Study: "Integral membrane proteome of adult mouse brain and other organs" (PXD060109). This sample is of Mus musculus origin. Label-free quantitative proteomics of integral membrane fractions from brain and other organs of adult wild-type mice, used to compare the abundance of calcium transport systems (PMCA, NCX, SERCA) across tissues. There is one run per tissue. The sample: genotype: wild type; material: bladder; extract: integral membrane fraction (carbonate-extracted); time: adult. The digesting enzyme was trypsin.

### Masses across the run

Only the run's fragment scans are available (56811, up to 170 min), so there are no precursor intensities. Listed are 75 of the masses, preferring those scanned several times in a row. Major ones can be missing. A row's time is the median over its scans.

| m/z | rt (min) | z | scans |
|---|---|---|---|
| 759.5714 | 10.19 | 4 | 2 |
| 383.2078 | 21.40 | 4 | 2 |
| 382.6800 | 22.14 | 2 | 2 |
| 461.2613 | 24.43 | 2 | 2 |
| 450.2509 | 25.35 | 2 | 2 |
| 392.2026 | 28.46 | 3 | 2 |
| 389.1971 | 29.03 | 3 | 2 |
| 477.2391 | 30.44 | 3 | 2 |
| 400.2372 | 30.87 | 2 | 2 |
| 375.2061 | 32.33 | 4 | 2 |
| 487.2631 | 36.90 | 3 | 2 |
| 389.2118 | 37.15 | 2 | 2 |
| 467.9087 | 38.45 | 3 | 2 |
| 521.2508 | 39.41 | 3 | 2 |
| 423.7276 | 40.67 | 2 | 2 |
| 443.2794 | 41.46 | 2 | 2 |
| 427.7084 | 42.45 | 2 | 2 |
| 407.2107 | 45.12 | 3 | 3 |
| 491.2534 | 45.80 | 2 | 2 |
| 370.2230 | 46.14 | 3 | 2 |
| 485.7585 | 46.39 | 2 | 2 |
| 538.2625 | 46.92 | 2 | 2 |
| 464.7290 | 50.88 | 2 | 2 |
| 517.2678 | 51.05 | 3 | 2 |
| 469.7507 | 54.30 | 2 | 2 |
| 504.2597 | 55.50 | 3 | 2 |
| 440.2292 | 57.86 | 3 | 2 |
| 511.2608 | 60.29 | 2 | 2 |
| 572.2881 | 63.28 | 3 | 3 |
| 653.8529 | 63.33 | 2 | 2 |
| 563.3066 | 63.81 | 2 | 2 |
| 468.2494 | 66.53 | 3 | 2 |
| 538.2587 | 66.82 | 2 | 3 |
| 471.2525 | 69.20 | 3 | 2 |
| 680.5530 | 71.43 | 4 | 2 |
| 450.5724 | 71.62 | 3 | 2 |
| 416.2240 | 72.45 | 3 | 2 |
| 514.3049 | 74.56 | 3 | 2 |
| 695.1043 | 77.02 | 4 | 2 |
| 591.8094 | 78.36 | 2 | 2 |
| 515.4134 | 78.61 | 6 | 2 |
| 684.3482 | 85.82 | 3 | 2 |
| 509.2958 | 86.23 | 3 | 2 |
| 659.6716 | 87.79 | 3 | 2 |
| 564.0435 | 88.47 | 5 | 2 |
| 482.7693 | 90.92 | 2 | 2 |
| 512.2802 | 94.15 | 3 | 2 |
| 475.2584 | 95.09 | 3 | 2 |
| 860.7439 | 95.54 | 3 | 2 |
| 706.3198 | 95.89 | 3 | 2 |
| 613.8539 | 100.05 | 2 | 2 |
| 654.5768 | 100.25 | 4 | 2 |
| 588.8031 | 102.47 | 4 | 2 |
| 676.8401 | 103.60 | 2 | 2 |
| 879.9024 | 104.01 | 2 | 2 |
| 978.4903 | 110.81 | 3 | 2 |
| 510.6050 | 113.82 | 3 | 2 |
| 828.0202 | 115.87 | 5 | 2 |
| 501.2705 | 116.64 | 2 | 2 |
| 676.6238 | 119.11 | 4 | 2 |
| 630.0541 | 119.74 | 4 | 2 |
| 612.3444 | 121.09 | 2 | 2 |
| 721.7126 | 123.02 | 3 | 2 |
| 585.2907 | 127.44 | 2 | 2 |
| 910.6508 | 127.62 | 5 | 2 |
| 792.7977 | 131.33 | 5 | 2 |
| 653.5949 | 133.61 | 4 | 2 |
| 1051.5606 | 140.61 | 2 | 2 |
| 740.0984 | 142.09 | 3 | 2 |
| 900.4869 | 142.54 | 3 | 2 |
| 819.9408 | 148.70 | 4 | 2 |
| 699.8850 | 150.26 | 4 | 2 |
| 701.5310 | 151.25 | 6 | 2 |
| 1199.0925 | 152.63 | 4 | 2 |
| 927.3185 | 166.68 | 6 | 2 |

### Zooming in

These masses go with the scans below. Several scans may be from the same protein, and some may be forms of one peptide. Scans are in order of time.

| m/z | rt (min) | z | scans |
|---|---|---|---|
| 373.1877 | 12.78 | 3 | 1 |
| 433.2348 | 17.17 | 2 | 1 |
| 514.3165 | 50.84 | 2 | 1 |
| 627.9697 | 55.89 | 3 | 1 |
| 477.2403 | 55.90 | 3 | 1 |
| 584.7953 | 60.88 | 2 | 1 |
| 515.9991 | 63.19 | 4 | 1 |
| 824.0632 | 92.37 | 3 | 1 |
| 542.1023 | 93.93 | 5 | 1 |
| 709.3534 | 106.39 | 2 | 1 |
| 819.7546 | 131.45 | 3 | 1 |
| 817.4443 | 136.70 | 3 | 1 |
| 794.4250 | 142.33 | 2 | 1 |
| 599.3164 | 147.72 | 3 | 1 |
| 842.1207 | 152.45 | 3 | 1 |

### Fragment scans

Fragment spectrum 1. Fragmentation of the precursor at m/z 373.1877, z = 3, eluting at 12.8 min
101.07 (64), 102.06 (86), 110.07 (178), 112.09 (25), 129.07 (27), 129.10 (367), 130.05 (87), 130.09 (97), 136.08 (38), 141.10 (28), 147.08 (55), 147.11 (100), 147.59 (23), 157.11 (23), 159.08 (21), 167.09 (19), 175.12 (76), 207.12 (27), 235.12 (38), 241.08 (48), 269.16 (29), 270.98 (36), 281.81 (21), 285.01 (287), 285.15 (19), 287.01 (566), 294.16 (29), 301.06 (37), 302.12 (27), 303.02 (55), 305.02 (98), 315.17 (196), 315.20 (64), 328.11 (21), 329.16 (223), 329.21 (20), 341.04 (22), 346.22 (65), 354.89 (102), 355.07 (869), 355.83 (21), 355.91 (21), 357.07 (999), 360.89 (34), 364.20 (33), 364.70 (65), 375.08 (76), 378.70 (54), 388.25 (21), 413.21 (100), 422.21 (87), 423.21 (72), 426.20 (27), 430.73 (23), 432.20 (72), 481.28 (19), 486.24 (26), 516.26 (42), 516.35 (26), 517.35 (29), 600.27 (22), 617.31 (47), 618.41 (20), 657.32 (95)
Best hit: RHEPHVSQQ (prob. 99%)
Marked peaks: 101.07: immonium Q; 102.06: immonium E; 110.07: immonium H; 112.09: immonium R-NH3; 129.07: y1-H2O; 130.05: y1-NH3; 147.08: y1; 147.59: b2²⁺; 294.16: b2; 329.16: b5²⁺; 378.70: b6²⁺; 413.21: b7-H2O²⁺; 422.21: b7²⁺; 423.21: b3; 486.24: b8²⁺; 657.32: b5

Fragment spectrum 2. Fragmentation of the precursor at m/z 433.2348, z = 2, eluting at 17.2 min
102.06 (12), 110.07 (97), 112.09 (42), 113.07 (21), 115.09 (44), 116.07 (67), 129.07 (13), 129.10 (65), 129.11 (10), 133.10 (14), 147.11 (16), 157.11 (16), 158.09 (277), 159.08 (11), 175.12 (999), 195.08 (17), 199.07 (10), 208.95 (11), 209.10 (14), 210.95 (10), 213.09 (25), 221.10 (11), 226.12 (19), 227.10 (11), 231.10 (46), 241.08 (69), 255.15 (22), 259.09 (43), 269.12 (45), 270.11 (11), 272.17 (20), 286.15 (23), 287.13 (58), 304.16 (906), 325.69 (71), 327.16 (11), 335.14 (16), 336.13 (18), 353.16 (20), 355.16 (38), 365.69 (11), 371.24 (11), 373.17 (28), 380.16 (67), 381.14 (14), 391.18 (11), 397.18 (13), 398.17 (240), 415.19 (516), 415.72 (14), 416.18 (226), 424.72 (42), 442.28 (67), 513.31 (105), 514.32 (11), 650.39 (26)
Best hit: TNHAAVPR (prob. 99%)
Marked peaks: 110.07: immonium H; 112.09: immonium R-NH3; 129.11: immonium R; 157.11: y1-H2O; 158.09: y1-NH3; 175.12: y1; 199.07: b2-NH3; 255.15: y2-NH3; 272.17: y2; 325.69: y6²⁺; 335.14: b3-H2O; 336.13: b3-NH3; 353.16: b3; 371.24: y3; 424.72: prec-NH3²⁺; 442.28: y4; 513.31: y5

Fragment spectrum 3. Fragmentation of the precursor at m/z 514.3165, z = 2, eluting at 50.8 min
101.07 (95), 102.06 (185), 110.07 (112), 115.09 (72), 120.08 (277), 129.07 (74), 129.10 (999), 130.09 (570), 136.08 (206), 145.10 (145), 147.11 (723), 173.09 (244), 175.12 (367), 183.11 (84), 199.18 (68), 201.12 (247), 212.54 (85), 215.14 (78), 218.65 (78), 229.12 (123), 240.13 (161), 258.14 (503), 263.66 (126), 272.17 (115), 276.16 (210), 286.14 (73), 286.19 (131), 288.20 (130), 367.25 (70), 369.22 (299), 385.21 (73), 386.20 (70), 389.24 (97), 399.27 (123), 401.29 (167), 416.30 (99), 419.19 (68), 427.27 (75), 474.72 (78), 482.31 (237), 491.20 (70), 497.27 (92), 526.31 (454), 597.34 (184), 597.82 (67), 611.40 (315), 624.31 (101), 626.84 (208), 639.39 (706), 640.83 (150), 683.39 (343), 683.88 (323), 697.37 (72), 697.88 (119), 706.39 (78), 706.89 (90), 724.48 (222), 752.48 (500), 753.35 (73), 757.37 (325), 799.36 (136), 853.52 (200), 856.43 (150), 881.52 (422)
Best hit: RQLQILEK (prob. 45%) / QLRQLLEK (prob. 10%) / something else (prob. 45%)
More than one sequence is compatible with the scan.
Marked peaks for the leading candidate: 101.07: immonium Q; 102.06: immonium E; 129.10: y1-H2O; 130.09: y1-NH3; 147.11: y1; 258.14: y2-H2O; 263.66: b4²⁺; 276.16: y2; 389.24: y3; 526.31: b4; 611.40: a5; 639.39: b5; 724.48: a6; 752.48: b6; 853.52: y7-H2O; 881.52: b7
Another precursor seems to contribute: TAVC(cam)DIPPR, charge 2, m/z 514.76; its peaks: 173.09: b2; 175.12: y1; 369.22: y3; 482.31: y4; 597.34: y5; 757.37: y6; 856.43: y7

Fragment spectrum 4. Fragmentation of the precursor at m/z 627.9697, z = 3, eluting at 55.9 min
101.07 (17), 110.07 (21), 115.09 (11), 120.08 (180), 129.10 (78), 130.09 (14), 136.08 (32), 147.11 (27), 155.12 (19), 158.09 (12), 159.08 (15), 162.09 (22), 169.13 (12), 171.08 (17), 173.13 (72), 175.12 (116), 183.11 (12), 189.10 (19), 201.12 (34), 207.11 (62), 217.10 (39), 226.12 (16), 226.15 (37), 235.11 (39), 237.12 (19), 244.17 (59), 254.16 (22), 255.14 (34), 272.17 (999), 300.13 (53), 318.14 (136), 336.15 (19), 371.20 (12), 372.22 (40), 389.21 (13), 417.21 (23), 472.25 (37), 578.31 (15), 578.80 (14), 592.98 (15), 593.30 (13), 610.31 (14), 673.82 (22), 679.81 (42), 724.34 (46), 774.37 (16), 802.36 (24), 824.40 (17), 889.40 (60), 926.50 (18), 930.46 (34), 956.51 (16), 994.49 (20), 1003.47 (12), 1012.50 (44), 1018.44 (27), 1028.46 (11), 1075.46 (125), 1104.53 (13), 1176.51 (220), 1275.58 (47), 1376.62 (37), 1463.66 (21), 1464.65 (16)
Best hit: FSTVTGESGSADTVRDPR (prob. 90%)
Marked peaks: 120.08: immonium F; 158.09: y1-NH3; 159.08: internal TG; 173.13: internal TV-CO; 175.12: y1; 183.11: internal TV-H2O; 201.12: internal TV; 207.11: a2; 217.10: b2-H2O; 235.11: b2; 254.16: y2-H2O; 255.14: y2-NH3; 272.17: y2; 318.14: b3-H2O; 336.15: b3; 417.21: b4-H2O; 472.25: internal DTVR; 673.82: y13²⁺; 724.34: y14²⁺; 824.40: y16²⁺

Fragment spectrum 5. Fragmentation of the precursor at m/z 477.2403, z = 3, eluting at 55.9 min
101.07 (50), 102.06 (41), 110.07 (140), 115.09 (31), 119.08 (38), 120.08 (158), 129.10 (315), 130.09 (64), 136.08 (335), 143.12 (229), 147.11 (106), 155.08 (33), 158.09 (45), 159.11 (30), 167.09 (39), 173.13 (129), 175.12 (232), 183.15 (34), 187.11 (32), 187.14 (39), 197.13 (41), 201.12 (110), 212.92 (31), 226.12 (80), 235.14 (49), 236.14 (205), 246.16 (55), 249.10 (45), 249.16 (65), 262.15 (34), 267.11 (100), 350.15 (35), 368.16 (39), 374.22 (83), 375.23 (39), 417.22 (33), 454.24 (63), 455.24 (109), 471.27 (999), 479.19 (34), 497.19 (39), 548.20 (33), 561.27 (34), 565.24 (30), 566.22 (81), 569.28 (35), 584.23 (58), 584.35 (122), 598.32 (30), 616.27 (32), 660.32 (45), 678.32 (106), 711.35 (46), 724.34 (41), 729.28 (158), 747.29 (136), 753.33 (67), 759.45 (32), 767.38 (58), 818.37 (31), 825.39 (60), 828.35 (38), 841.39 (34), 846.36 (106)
Best hit: EHTESYVIPQAR (prob. 99%)
Marked peaks: 101.07: immonium Q; 102.06: a1; 110.07: immonium H; 136.08: immonium Y; 158.09: y1-NH3; 175.12: y1; 226.12: internal PQ; 236.14: y4²⁺; 246.16: y2; 249.10: b2-H2O; 267.11: b2; 350.15: b3-H2O; 368.16: b3; 374.22: y3; 454.24: y4-NH3; 471.27: y4; 479.19: b4-H2O; 497.19: b4; 566.22: b5-H2O; 584.23: b5; 584.35: y5; 729.28: b6-H2O; 747.29: b6; 828.35: b7-H2O; 846.36: b7

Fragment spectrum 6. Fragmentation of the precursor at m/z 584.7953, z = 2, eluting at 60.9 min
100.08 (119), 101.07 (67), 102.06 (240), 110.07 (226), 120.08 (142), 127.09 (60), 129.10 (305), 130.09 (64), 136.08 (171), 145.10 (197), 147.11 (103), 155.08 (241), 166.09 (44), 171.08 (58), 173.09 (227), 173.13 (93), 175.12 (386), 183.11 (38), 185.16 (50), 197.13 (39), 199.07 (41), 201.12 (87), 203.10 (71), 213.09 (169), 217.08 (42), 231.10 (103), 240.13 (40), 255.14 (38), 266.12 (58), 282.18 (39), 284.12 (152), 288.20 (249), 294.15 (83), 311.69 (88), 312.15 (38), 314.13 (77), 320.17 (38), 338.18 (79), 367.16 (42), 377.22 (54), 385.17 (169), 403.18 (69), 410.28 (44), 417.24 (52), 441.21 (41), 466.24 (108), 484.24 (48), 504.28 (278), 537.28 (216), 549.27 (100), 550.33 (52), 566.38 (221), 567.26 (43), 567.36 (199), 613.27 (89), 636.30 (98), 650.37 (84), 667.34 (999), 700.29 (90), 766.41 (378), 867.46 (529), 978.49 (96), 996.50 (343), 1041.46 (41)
Best hit: ATETVYSEIR (prob. 99%)
Marked peaks: 102.06: immonium E; 136.08: immonium Y; 145.10: a2; 155.08: b2-H2O; 173.09: b2; 173.13: internal TV-CO; 175.12: y1; 183.11: internal TV-H2O; 199.07: internal SE-H2O; 201.12: internal TV; 203.10: internal TE-CO; 213.09: internal TE-H2O; 217.08: internal SE; 231.10: internal TE; 284.12: b3-H2O; 288.20: y2; 385.17: b4-H2O; 403.18: b4; 417.24: y3; 484.24: b5-H2O; 504.28: y4; 667.34: y5; 766.41: y6; 867.46: y7; 978.49: y8-H2O; 996.50: y8

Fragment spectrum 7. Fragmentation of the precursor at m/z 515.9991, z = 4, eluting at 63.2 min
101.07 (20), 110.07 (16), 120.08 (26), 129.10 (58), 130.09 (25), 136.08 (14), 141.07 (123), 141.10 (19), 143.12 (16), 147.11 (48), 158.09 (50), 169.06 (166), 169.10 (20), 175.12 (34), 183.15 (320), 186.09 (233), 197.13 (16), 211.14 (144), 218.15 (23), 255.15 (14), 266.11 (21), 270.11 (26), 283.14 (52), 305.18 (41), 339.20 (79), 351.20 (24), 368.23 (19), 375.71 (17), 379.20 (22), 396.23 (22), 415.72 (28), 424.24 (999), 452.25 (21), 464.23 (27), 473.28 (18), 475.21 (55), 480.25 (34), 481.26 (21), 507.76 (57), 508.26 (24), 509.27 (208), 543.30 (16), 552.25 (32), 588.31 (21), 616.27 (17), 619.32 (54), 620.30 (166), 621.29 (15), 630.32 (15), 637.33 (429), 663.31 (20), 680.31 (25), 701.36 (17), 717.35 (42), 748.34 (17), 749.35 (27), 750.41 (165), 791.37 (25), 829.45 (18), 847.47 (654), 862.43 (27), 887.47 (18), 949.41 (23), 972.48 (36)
Best hit: HREEGAPGDPGAGLEDNLAR (prob. 90%)
Marked peaks: 110.07: immonium H; 158.09: y1-NH3; 175.12: y1; 415.72: y7²⁺; 473.28: y4; 475.21: b9²⁺; 508.26: y10²⁺; 552.25: b4; 588.31: y5; 616.27: b13²⁺; 680.31: b6; 717.35: y6; 887.47: y8; 949.41: b9
Another precursor seems to contribute: ANPIQGFSAK, charge 2, m/z 516.78; its peaks: 147.11: y1; 186.09: b2; 218.15: y2; 283.14: b3; 305.18: y3; 396.23: b4; 452.25: y4; 509.27: y5; 637.33: y6; 750.41: y7; 847.47: y8

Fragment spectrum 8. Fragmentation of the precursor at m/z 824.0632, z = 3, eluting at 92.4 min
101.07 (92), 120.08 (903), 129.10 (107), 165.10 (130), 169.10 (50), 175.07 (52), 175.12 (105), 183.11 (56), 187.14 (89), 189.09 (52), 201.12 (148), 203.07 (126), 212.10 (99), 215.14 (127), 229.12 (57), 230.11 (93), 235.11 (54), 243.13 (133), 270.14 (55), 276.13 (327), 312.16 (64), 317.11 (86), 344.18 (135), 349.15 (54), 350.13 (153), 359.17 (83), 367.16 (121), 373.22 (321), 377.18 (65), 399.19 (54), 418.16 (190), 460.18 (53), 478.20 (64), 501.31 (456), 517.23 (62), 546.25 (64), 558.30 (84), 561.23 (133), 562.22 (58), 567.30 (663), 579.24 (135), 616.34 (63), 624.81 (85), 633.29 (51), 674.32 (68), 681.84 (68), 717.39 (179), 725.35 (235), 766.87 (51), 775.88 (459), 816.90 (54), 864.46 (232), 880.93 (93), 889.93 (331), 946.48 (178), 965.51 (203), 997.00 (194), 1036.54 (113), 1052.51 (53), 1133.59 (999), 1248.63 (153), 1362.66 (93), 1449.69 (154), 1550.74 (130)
Best hit: SDFQTLEVTSNDPATFTDKPTR (prob. 99%)
Marked peaks: 101.07: immonium Q; 120.08: immonium F; 169.10: internal PA; 175.07: a2; 175.12: y1; 183.11: internal VT-H2O; 187.14: internal TL-CO; 189.09: internal TS; 201.12: internal VT; 203.07: b2; 212.10: internal QT-H2O; 215.14: internal TL; 229.12: internal EV; 230.11: internal QT; 243.13: internal LE; 270.14: internal PAT; 276.13: internal FQ; 317.11: internal SND; 344.18: internal TLE; 350.13: b3; 373.22: y3; 377.18: internal FQT; 418.16: internal TSND; 460.18: b4-H2O; 478.20: b4; 501.31: y4; 558.30: y10-H2O²⁺; 561.23: b5-H2O; 562.22: b5-NH3; 567.30: y10²⁺; 579.24: b5; 616.34: y5; 624.81: y11²⁺; 674.32: b6-H2O; 681.84: y12²⁺; 717.39: y6; 725.35: y13²⁺; 766.87: y14-H2O²⁺; 775.88: y14²⁺; 864.46: y7; 880.93: y16-H2O²⁺; 889.93: y16²⁺; 946.48: y17²⁺; 965.51: y8; 997.00: y18²⁺; 1036.54: y9; 1052.51: y19-NH3²⁺; 1133.59: y10; 1248.63: y11; 1362.66: y12; 1449.69: y13; 1550.74: y14

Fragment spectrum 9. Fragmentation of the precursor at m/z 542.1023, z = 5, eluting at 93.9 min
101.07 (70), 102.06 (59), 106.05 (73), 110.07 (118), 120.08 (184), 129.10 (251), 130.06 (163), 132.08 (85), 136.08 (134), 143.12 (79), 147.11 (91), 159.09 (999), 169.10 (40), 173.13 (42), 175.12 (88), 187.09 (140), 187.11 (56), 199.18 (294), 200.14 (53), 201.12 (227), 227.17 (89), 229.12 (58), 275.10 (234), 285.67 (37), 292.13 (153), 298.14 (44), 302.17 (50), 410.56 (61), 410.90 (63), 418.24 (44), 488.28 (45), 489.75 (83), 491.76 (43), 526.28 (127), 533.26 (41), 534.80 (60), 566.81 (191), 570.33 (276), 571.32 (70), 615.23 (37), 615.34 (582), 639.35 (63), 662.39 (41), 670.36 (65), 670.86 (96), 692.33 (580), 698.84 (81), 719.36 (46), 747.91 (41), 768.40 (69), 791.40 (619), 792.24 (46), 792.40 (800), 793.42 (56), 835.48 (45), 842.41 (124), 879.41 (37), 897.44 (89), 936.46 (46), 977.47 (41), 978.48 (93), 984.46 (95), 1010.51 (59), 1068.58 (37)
Best hit: LLSGVLFHSNPALQPPAEHKPGLGAR (prob. 90%)
Marked peaks: 101.07: immonium Q; 102.06: immonium E; 110.07: immonium H; 120.08: immonium F; 175.12: y1; 199.18: a2; 227.17: b2; 285.67: y6²⁺; 298.14: internal PAE; 410.56: y12³⁺; 410.90: y12³⁺ 13C; 418.24: y8²⁺; 526.28: b10-NH3²⁺; 534.80: b10²⁺; 566.81: y11²⁺; 570.33: y6; 615.34: y12²⁺; 670.36: b19³⁺; 670.86: y13-NH3²⁺; 835.48: y8; 1068.58: b10

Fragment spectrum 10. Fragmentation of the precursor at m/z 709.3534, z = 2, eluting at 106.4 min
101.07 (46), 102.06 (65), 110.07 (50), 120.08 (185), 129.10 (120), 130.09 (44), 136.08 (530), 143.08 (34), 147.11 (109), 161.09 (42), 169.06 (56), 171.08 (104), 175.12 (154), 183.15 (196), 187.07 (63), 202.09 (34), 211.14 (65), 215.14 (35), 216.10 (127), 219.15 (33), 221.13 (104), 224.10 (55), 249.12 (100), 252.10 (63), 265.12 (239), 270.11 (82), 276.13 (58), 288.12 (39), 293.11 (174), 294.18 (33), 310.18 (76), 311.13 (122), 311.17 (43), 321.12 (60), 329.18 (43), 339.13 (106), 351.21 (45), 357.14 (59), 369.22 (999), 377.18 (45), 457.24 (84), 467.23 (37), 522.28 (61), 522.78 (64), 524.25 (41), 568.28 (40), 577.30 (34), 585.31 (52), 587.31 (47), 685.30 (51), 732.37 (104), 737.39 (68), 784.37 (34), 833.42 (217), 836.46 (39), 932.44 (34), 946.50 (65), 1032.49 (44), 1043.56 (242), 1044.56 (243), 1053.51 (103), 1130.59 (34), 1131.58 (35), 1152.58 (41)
Best hit: EGTSPITFQFYK (prob. 99%)
Marked peaks: 101.07: immonium Q; 102.06: a1; 120.08: immonium F; 129.10: y1-H2O; 130.09: y1-NH3; 136.08: immonium Y; 147.11: y1; 169.06: b2-H2O; 187.07: b2; 270.11: b3-H2O; 288.12: b3; 310.18: y2; 357.14: b4-H2O; 377.18: internal TFQ; 457.24: y3; 522.28: y8²⁺; 522.78: y8²⁺ 13C; 524.25: internal TFQF; 568.28: y4-NH3; 585.31: y4; 732.37: y5; 946.50: y7; 1043.56: y8; 1044.56: y8 13C; 1130.59: y9; 1131.58: y9 13C

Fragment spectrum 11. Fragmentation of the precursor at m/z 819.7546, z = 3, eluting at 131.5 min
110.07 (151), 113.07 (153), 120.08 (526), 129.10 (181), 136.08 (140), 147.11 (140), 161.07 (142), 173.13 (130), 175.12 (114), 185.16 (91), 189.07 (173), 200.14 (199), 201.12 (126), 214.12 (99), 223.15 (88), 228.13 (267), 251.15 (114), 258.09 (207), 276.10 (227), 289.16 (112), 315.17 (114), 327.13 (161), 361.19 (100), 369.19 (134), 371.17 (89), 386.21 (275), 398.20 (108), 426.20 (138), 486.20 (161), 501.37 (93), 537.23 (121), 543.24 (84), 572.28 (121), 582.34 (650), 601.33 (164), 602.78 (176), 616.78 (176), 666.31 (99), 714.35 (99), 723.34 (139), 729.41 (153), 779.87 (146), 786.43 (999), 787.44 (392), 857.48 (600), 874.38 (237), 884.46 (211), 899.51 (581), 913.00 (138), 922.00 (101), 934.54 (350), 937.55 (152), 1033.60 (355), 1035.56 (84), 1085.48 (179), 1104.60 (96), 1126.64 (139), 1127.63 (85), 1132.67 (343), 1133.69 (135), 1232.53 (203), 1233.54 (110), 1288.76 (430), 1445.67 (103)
Best hit: VLSNHYC(cam)PGGFVNILGFPVPNR (prob. 99%)
Marked peaks: 110.07: immonium H; 120.08: immonium F; 136.08: immonium Y; 173.13: internal LS-CO; 175.12: y1; 185.16: a2; 200.14: internal NI-CO; 201.12: internal LS; 214.12: internal VN; 228.13: internal NI; 258.09: internal C(cam)P; 289.16: y2; 315.17: internal LSN; 361.19: internal FVN; 369.19: y3-NH3; 386.21: y3; 543.24: b10²⁺; 572.28: internal PGGFVN; 582.34: y5; 616.78: b11²⁺; 666.31: b12²⁺; 714.35: b6; 723.34: b13²⁺; 729.41: y6; 779.87: b14²⁺; 786.43: y7; 874.38: b7; 899.51: y8; 1085.48: b10; 1126.64: y10; 1445.67: b13
Another precursor seems to contribute: GMSLNLEPDNVGVVVFGNDKLIK, charge 3, m/z 820.11; its peaks: 147.11: y1; 189.07: b2; 276.10: b3; 501.37: y4; 934.54: y8; 1033.60: y9; 1132.67: y10; 1288.76: y12

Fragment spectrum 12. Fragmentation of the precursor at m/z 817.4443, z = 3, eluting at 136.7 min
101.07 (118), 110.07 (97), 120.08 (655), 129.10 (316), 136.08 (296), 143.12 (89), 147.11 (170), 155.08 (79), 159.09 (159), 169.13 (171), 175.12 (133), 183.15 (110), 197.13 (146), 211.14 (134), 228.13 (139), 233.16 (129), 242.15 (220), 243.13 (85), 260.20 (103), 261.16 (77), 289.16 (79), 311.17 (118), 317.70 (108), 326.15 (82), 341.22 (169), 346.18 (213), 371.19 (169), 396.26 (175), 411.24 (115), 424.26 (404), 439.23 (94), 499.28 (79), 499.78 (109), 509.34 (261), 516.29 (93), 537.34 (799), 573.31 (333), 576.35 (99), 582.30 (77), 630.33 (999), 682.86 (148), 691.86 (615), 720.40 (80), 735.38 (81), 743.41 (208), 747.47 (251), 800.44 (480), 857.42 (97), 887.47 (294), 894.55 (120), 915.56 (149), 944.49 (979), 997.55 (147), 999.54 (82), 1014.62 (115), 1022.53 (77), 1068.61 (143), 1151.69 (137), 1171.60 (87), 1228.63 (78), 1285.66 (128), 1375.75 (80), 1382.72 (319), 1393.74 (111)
Best hit: PVGGLLPLFSSPGGGGLGSGLGGGLGGGR (prob. 99%)
Marked peaks: 120.08: immonium F; 155.08: internal PG; 169.13: a2; 175.12: y1; 183.15: internal LP-CO; 197.13: b2; 211.14: internal LP; 228.13: internal GGL; 233.16: internal LF-CO; 261.16: internal LF; 289.16: y3; 311.17: b4; 326.15: internal PGGGG; 341.22: internal GGLL; 346.18: y4; 396.26: a5; 424.26: b5; 439.23: internal PGGGGL; 509.34: a6; 516.29: y6; 537.34: b6; 573.31: y7; 630.33: y8; 682.86: y18-H2O²⁺; 691.86: y18²⁺; 735.38: y19²⁺; 743.41: y9; 747.47: b8; 800.44: y10; 887.47: y11; 894.55: b9; 944.49: y12; 1068.61: b11; 1228.63: y16; 1285.66: y17; 1375.75: b16-H2O; 1382.72: y18; 1393.74: b16

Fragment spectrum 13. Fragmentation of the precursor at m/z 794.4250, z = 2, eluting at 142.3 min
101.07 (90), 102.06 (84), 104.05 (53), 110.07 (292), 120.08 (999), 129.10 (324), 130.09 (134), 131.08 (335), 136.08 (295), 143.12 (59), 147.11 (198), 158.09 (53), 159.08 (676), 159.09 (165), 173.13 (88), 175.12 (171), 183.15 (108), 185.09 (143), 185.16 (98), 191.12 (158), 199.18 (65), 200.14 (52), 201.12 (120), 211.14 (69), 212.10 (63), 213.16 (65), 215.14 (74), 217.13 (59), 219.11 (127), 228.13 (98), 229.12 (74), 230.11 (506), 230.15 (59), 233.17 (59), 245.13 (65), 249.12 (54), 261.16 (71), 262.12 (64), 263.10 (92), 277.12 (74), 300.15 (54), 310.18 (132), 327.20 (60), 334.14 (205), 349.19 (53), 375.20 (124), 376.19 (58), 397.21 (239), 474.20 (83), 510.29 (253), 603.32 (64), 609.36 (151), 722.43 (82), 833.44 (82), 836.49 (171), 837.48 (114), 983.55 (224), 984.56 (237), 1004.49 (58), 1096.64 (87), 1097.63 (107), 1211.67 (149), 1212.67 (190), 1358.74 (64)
Best hit: SAAFDLFNLVLSYK (prob. 99%)
Marked peaks: 120.08: immonium F; 129.10: y1-H2O; 130.09: y1-NH3; 131.08: a2; 136.08: immonium Y; 147.11: y1; 159.08: b2; 173.13: internal LS-CO; 185.16: internal LV-CO; 191.12: internal AF-CO; 200.14: internal NL-CO; 201.12: internal LS; 212.10: b3-H2O; 213.16: internal LV; 219.11: internal AF; 228.13: internal NL; 229.12: internal DL; 230.11: b3; 233.17: internal LF-CO; 261.16: internal LF; 262.12: internal FN; 263.10: internal FD; 310.18: y2; 327.20: internal NLV; 334.14: internal AFD; 375.20: internal LFN; 376.19: internal FDL; 397.21: y3; 474.20: b5-H2O; 510.29: y4; 609.36: y5; 722.43: y6; 836.49: y7; 983.55: y8; 984.56: y8 13C; 1096.64: y9; 1097.63: y9 13C; 1211.67: y10; 1212.67: y10 13C; 1358.74: y11

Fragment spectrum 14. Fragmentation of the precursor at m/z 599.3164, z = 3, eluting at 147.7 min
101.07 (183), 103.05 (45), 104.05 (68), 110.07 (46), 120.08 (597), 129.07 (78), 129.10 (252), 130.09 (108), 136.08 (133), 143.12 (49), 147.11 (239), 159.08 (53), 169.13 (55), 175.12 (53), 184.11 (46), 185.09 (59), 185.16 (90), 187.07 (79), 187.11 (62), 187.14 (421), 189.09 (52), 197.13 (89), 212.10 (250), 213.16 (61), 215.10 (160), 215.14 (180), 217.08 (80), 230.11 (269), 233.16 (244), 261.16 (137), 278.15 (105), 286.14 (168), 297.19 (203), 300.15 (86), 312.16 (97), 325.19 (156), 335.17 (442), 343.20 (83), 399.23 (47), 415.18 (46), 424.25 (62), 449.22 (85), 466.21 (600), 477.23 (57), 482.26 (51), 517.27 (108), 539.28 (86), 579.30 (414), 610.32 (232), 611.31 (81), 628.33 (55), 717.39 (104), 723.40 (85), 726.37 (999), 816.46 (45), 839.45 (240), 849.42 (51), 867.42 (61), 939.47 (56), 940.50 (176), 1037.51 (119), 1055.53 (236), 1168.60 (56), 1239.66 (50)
Best hit: GATIVDALDTLFIMGMK (prob. 99%)
Marked peaks: 101.07: a2; 104.05: immonium M; 120.08: immonium F; 129.07: b2; 129.10: y1-H2O; 130.09: y1-NH3; 147.11: y1; 159.08: internal DA-CO; 185.16: internal IV-CO; 187.07: internal DA; 187.11: internal VD-CO; 187.14: internal TI-CO; 189.09: internal DT-CO; 197.13: internal TI-H2O; 212.10: b3-H2O; 213.16: internal IV; 215.10: internal VD; 215.14: internal TI; 217.08: internal DT; 230.11: b3; 233.16: internal LF-CO; 261.16: internal LF; 278.15: y2; 286.14: internal VDA; 300.15: internal DAL; 325.19: b4-H2O; 335.17: y3; 343.20: b4; 399.23: internal IVDA; 415.18: internal DALD; 424.25: b5-H2O; 449.22: internal FIMG; 466.21: y4; 477.23: internal DTLF; 539.28: b6-H2O; 579.30: y5; 610.32: b7-H2O; 628.33: b7; 723.40: b8-H2O; 726.37: y6; 839.45: y7; 939.47: b10-H2O; 940.50: y8; 1037.51: y9-H2O; 1055.53: y9; 1168.60: y10

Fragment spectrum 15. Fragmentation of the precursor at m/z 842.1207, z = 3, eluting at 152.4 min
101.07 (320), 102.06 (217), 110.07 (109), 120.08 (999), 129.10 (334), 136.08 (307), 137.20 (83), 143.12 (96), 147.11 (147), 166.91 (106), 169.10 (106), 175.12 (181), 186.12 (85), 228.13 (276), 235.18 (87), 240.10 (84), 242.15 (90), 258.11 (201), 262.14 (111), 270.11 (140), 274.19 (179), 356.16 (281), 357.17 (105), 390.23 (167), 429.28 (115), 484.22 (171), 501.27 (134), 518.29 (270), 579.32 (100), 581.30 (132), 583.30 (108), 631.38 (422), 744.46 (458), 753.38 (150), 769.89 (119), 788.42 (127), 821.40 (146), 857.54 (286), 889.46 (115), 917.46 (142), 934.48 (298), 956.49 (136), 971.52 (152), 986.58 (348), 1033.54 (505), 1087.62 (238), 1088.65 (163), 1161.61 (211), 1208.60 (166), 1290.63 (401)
Best hit: C(pyrocam)IVQVTHLVQEFTEIIIQKDK (prob. 70%) / something else (prob. 30%)
Marked peaks: 101.07: immonium Q; 102.06: immonium E; 110.07: immonium H; 120.08: immonium F; 129.10: y1-H2O; 147.11: y1; 228.13: internal VQ; 240.10: internal QE-H2O; 242.15: internal IQ; 258.11: internal QE; 262.14: y2; 356.16: b3; 357.17: internal VQE; 390.23: y3; 429.28: y7²⁺; 484.22: b4; 501.27: y4-NH3; 518.29: y4; 581.30: b10²⁺; 631.38: y5; 744.46: y6; 769.89: b13²⁺; 821.40: b7; 857.54: y7; 917.46: b8-NH3; 934.48: b8; 971.52: y16²⁺; 986.58: y8; 1033.54: b9; 1087.62: y9; 1161.61: b10; 1290.63: b11

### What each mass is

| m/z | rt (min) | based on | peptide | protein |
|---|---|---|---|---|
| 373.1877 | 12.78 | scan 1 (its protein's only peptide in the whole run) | RHEPHVSQQ | Uqcc6 (rests on one peptide) |
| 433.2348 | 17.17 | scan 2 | TNHAAVPR | Il6st |
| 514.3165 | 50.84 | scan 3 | RQLQILEK (only a guess) | - |
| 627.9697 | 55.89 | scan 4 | FSTVTGESGSADTVRDPR | Cat |
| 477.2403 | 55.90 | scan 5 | EHTESYVIPQAR | Pecam1 |
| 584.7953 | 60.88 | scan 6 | ATETVYSEIR | Pecam1 |
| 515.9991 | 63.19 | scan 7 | HREEGAPGDPGAGLEDNLAR | Man1a1 |
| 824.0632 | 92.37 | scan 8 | SDFQTLEVTSNDPATFTDKPTR | Pecam1 |
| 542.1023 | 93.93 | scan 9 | LLSGVLFHSNPALQPPAEHKPGLGAR | Man1a1 |
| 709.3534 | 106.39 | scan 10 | EGTSPITFQFYK | Pecam1 |
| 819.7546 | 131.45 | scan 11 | VLSNHYC(cam)PGGFVNILGFPVPNR | Rhbdd1 |
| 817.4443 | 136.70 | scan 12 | PVGGLLPLFSSPGGGGLGSGLGGGLGGGR | Man1a1 |
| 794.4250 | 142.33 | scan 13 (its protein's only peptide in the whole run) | SAAFDLFNLVLSYK | Zfyve27 (rests on one peptide) |
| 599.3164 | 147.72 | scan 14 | GATIVDALDTLFIMGMK | Man1a1 |
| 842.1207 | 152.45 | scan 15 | C(pyrocam)IVQVTHLVQEFTEIIIQKDK (uncertain) | Pecam1, if the peptide is right |

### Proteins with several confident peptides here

- Scans 5, 6, 8 and 10: 4 peptides of Platelet endothelial cell adhesion molecule (Pecam1, Q08481). These scans cover residues 79-90, 438-459, 516-527 and 697-706 of its 727 residues. Scan 15 may belong here too.
- Scans 7, 9, 12 and 14: 4 peptides of Mannosyl-oligosaccharide 1,2-alpha-mannosidase IA (Man1a1, P45700). These scans cover residues 2-30, 70-95, 106-125 and 240-256 of its 655 residues.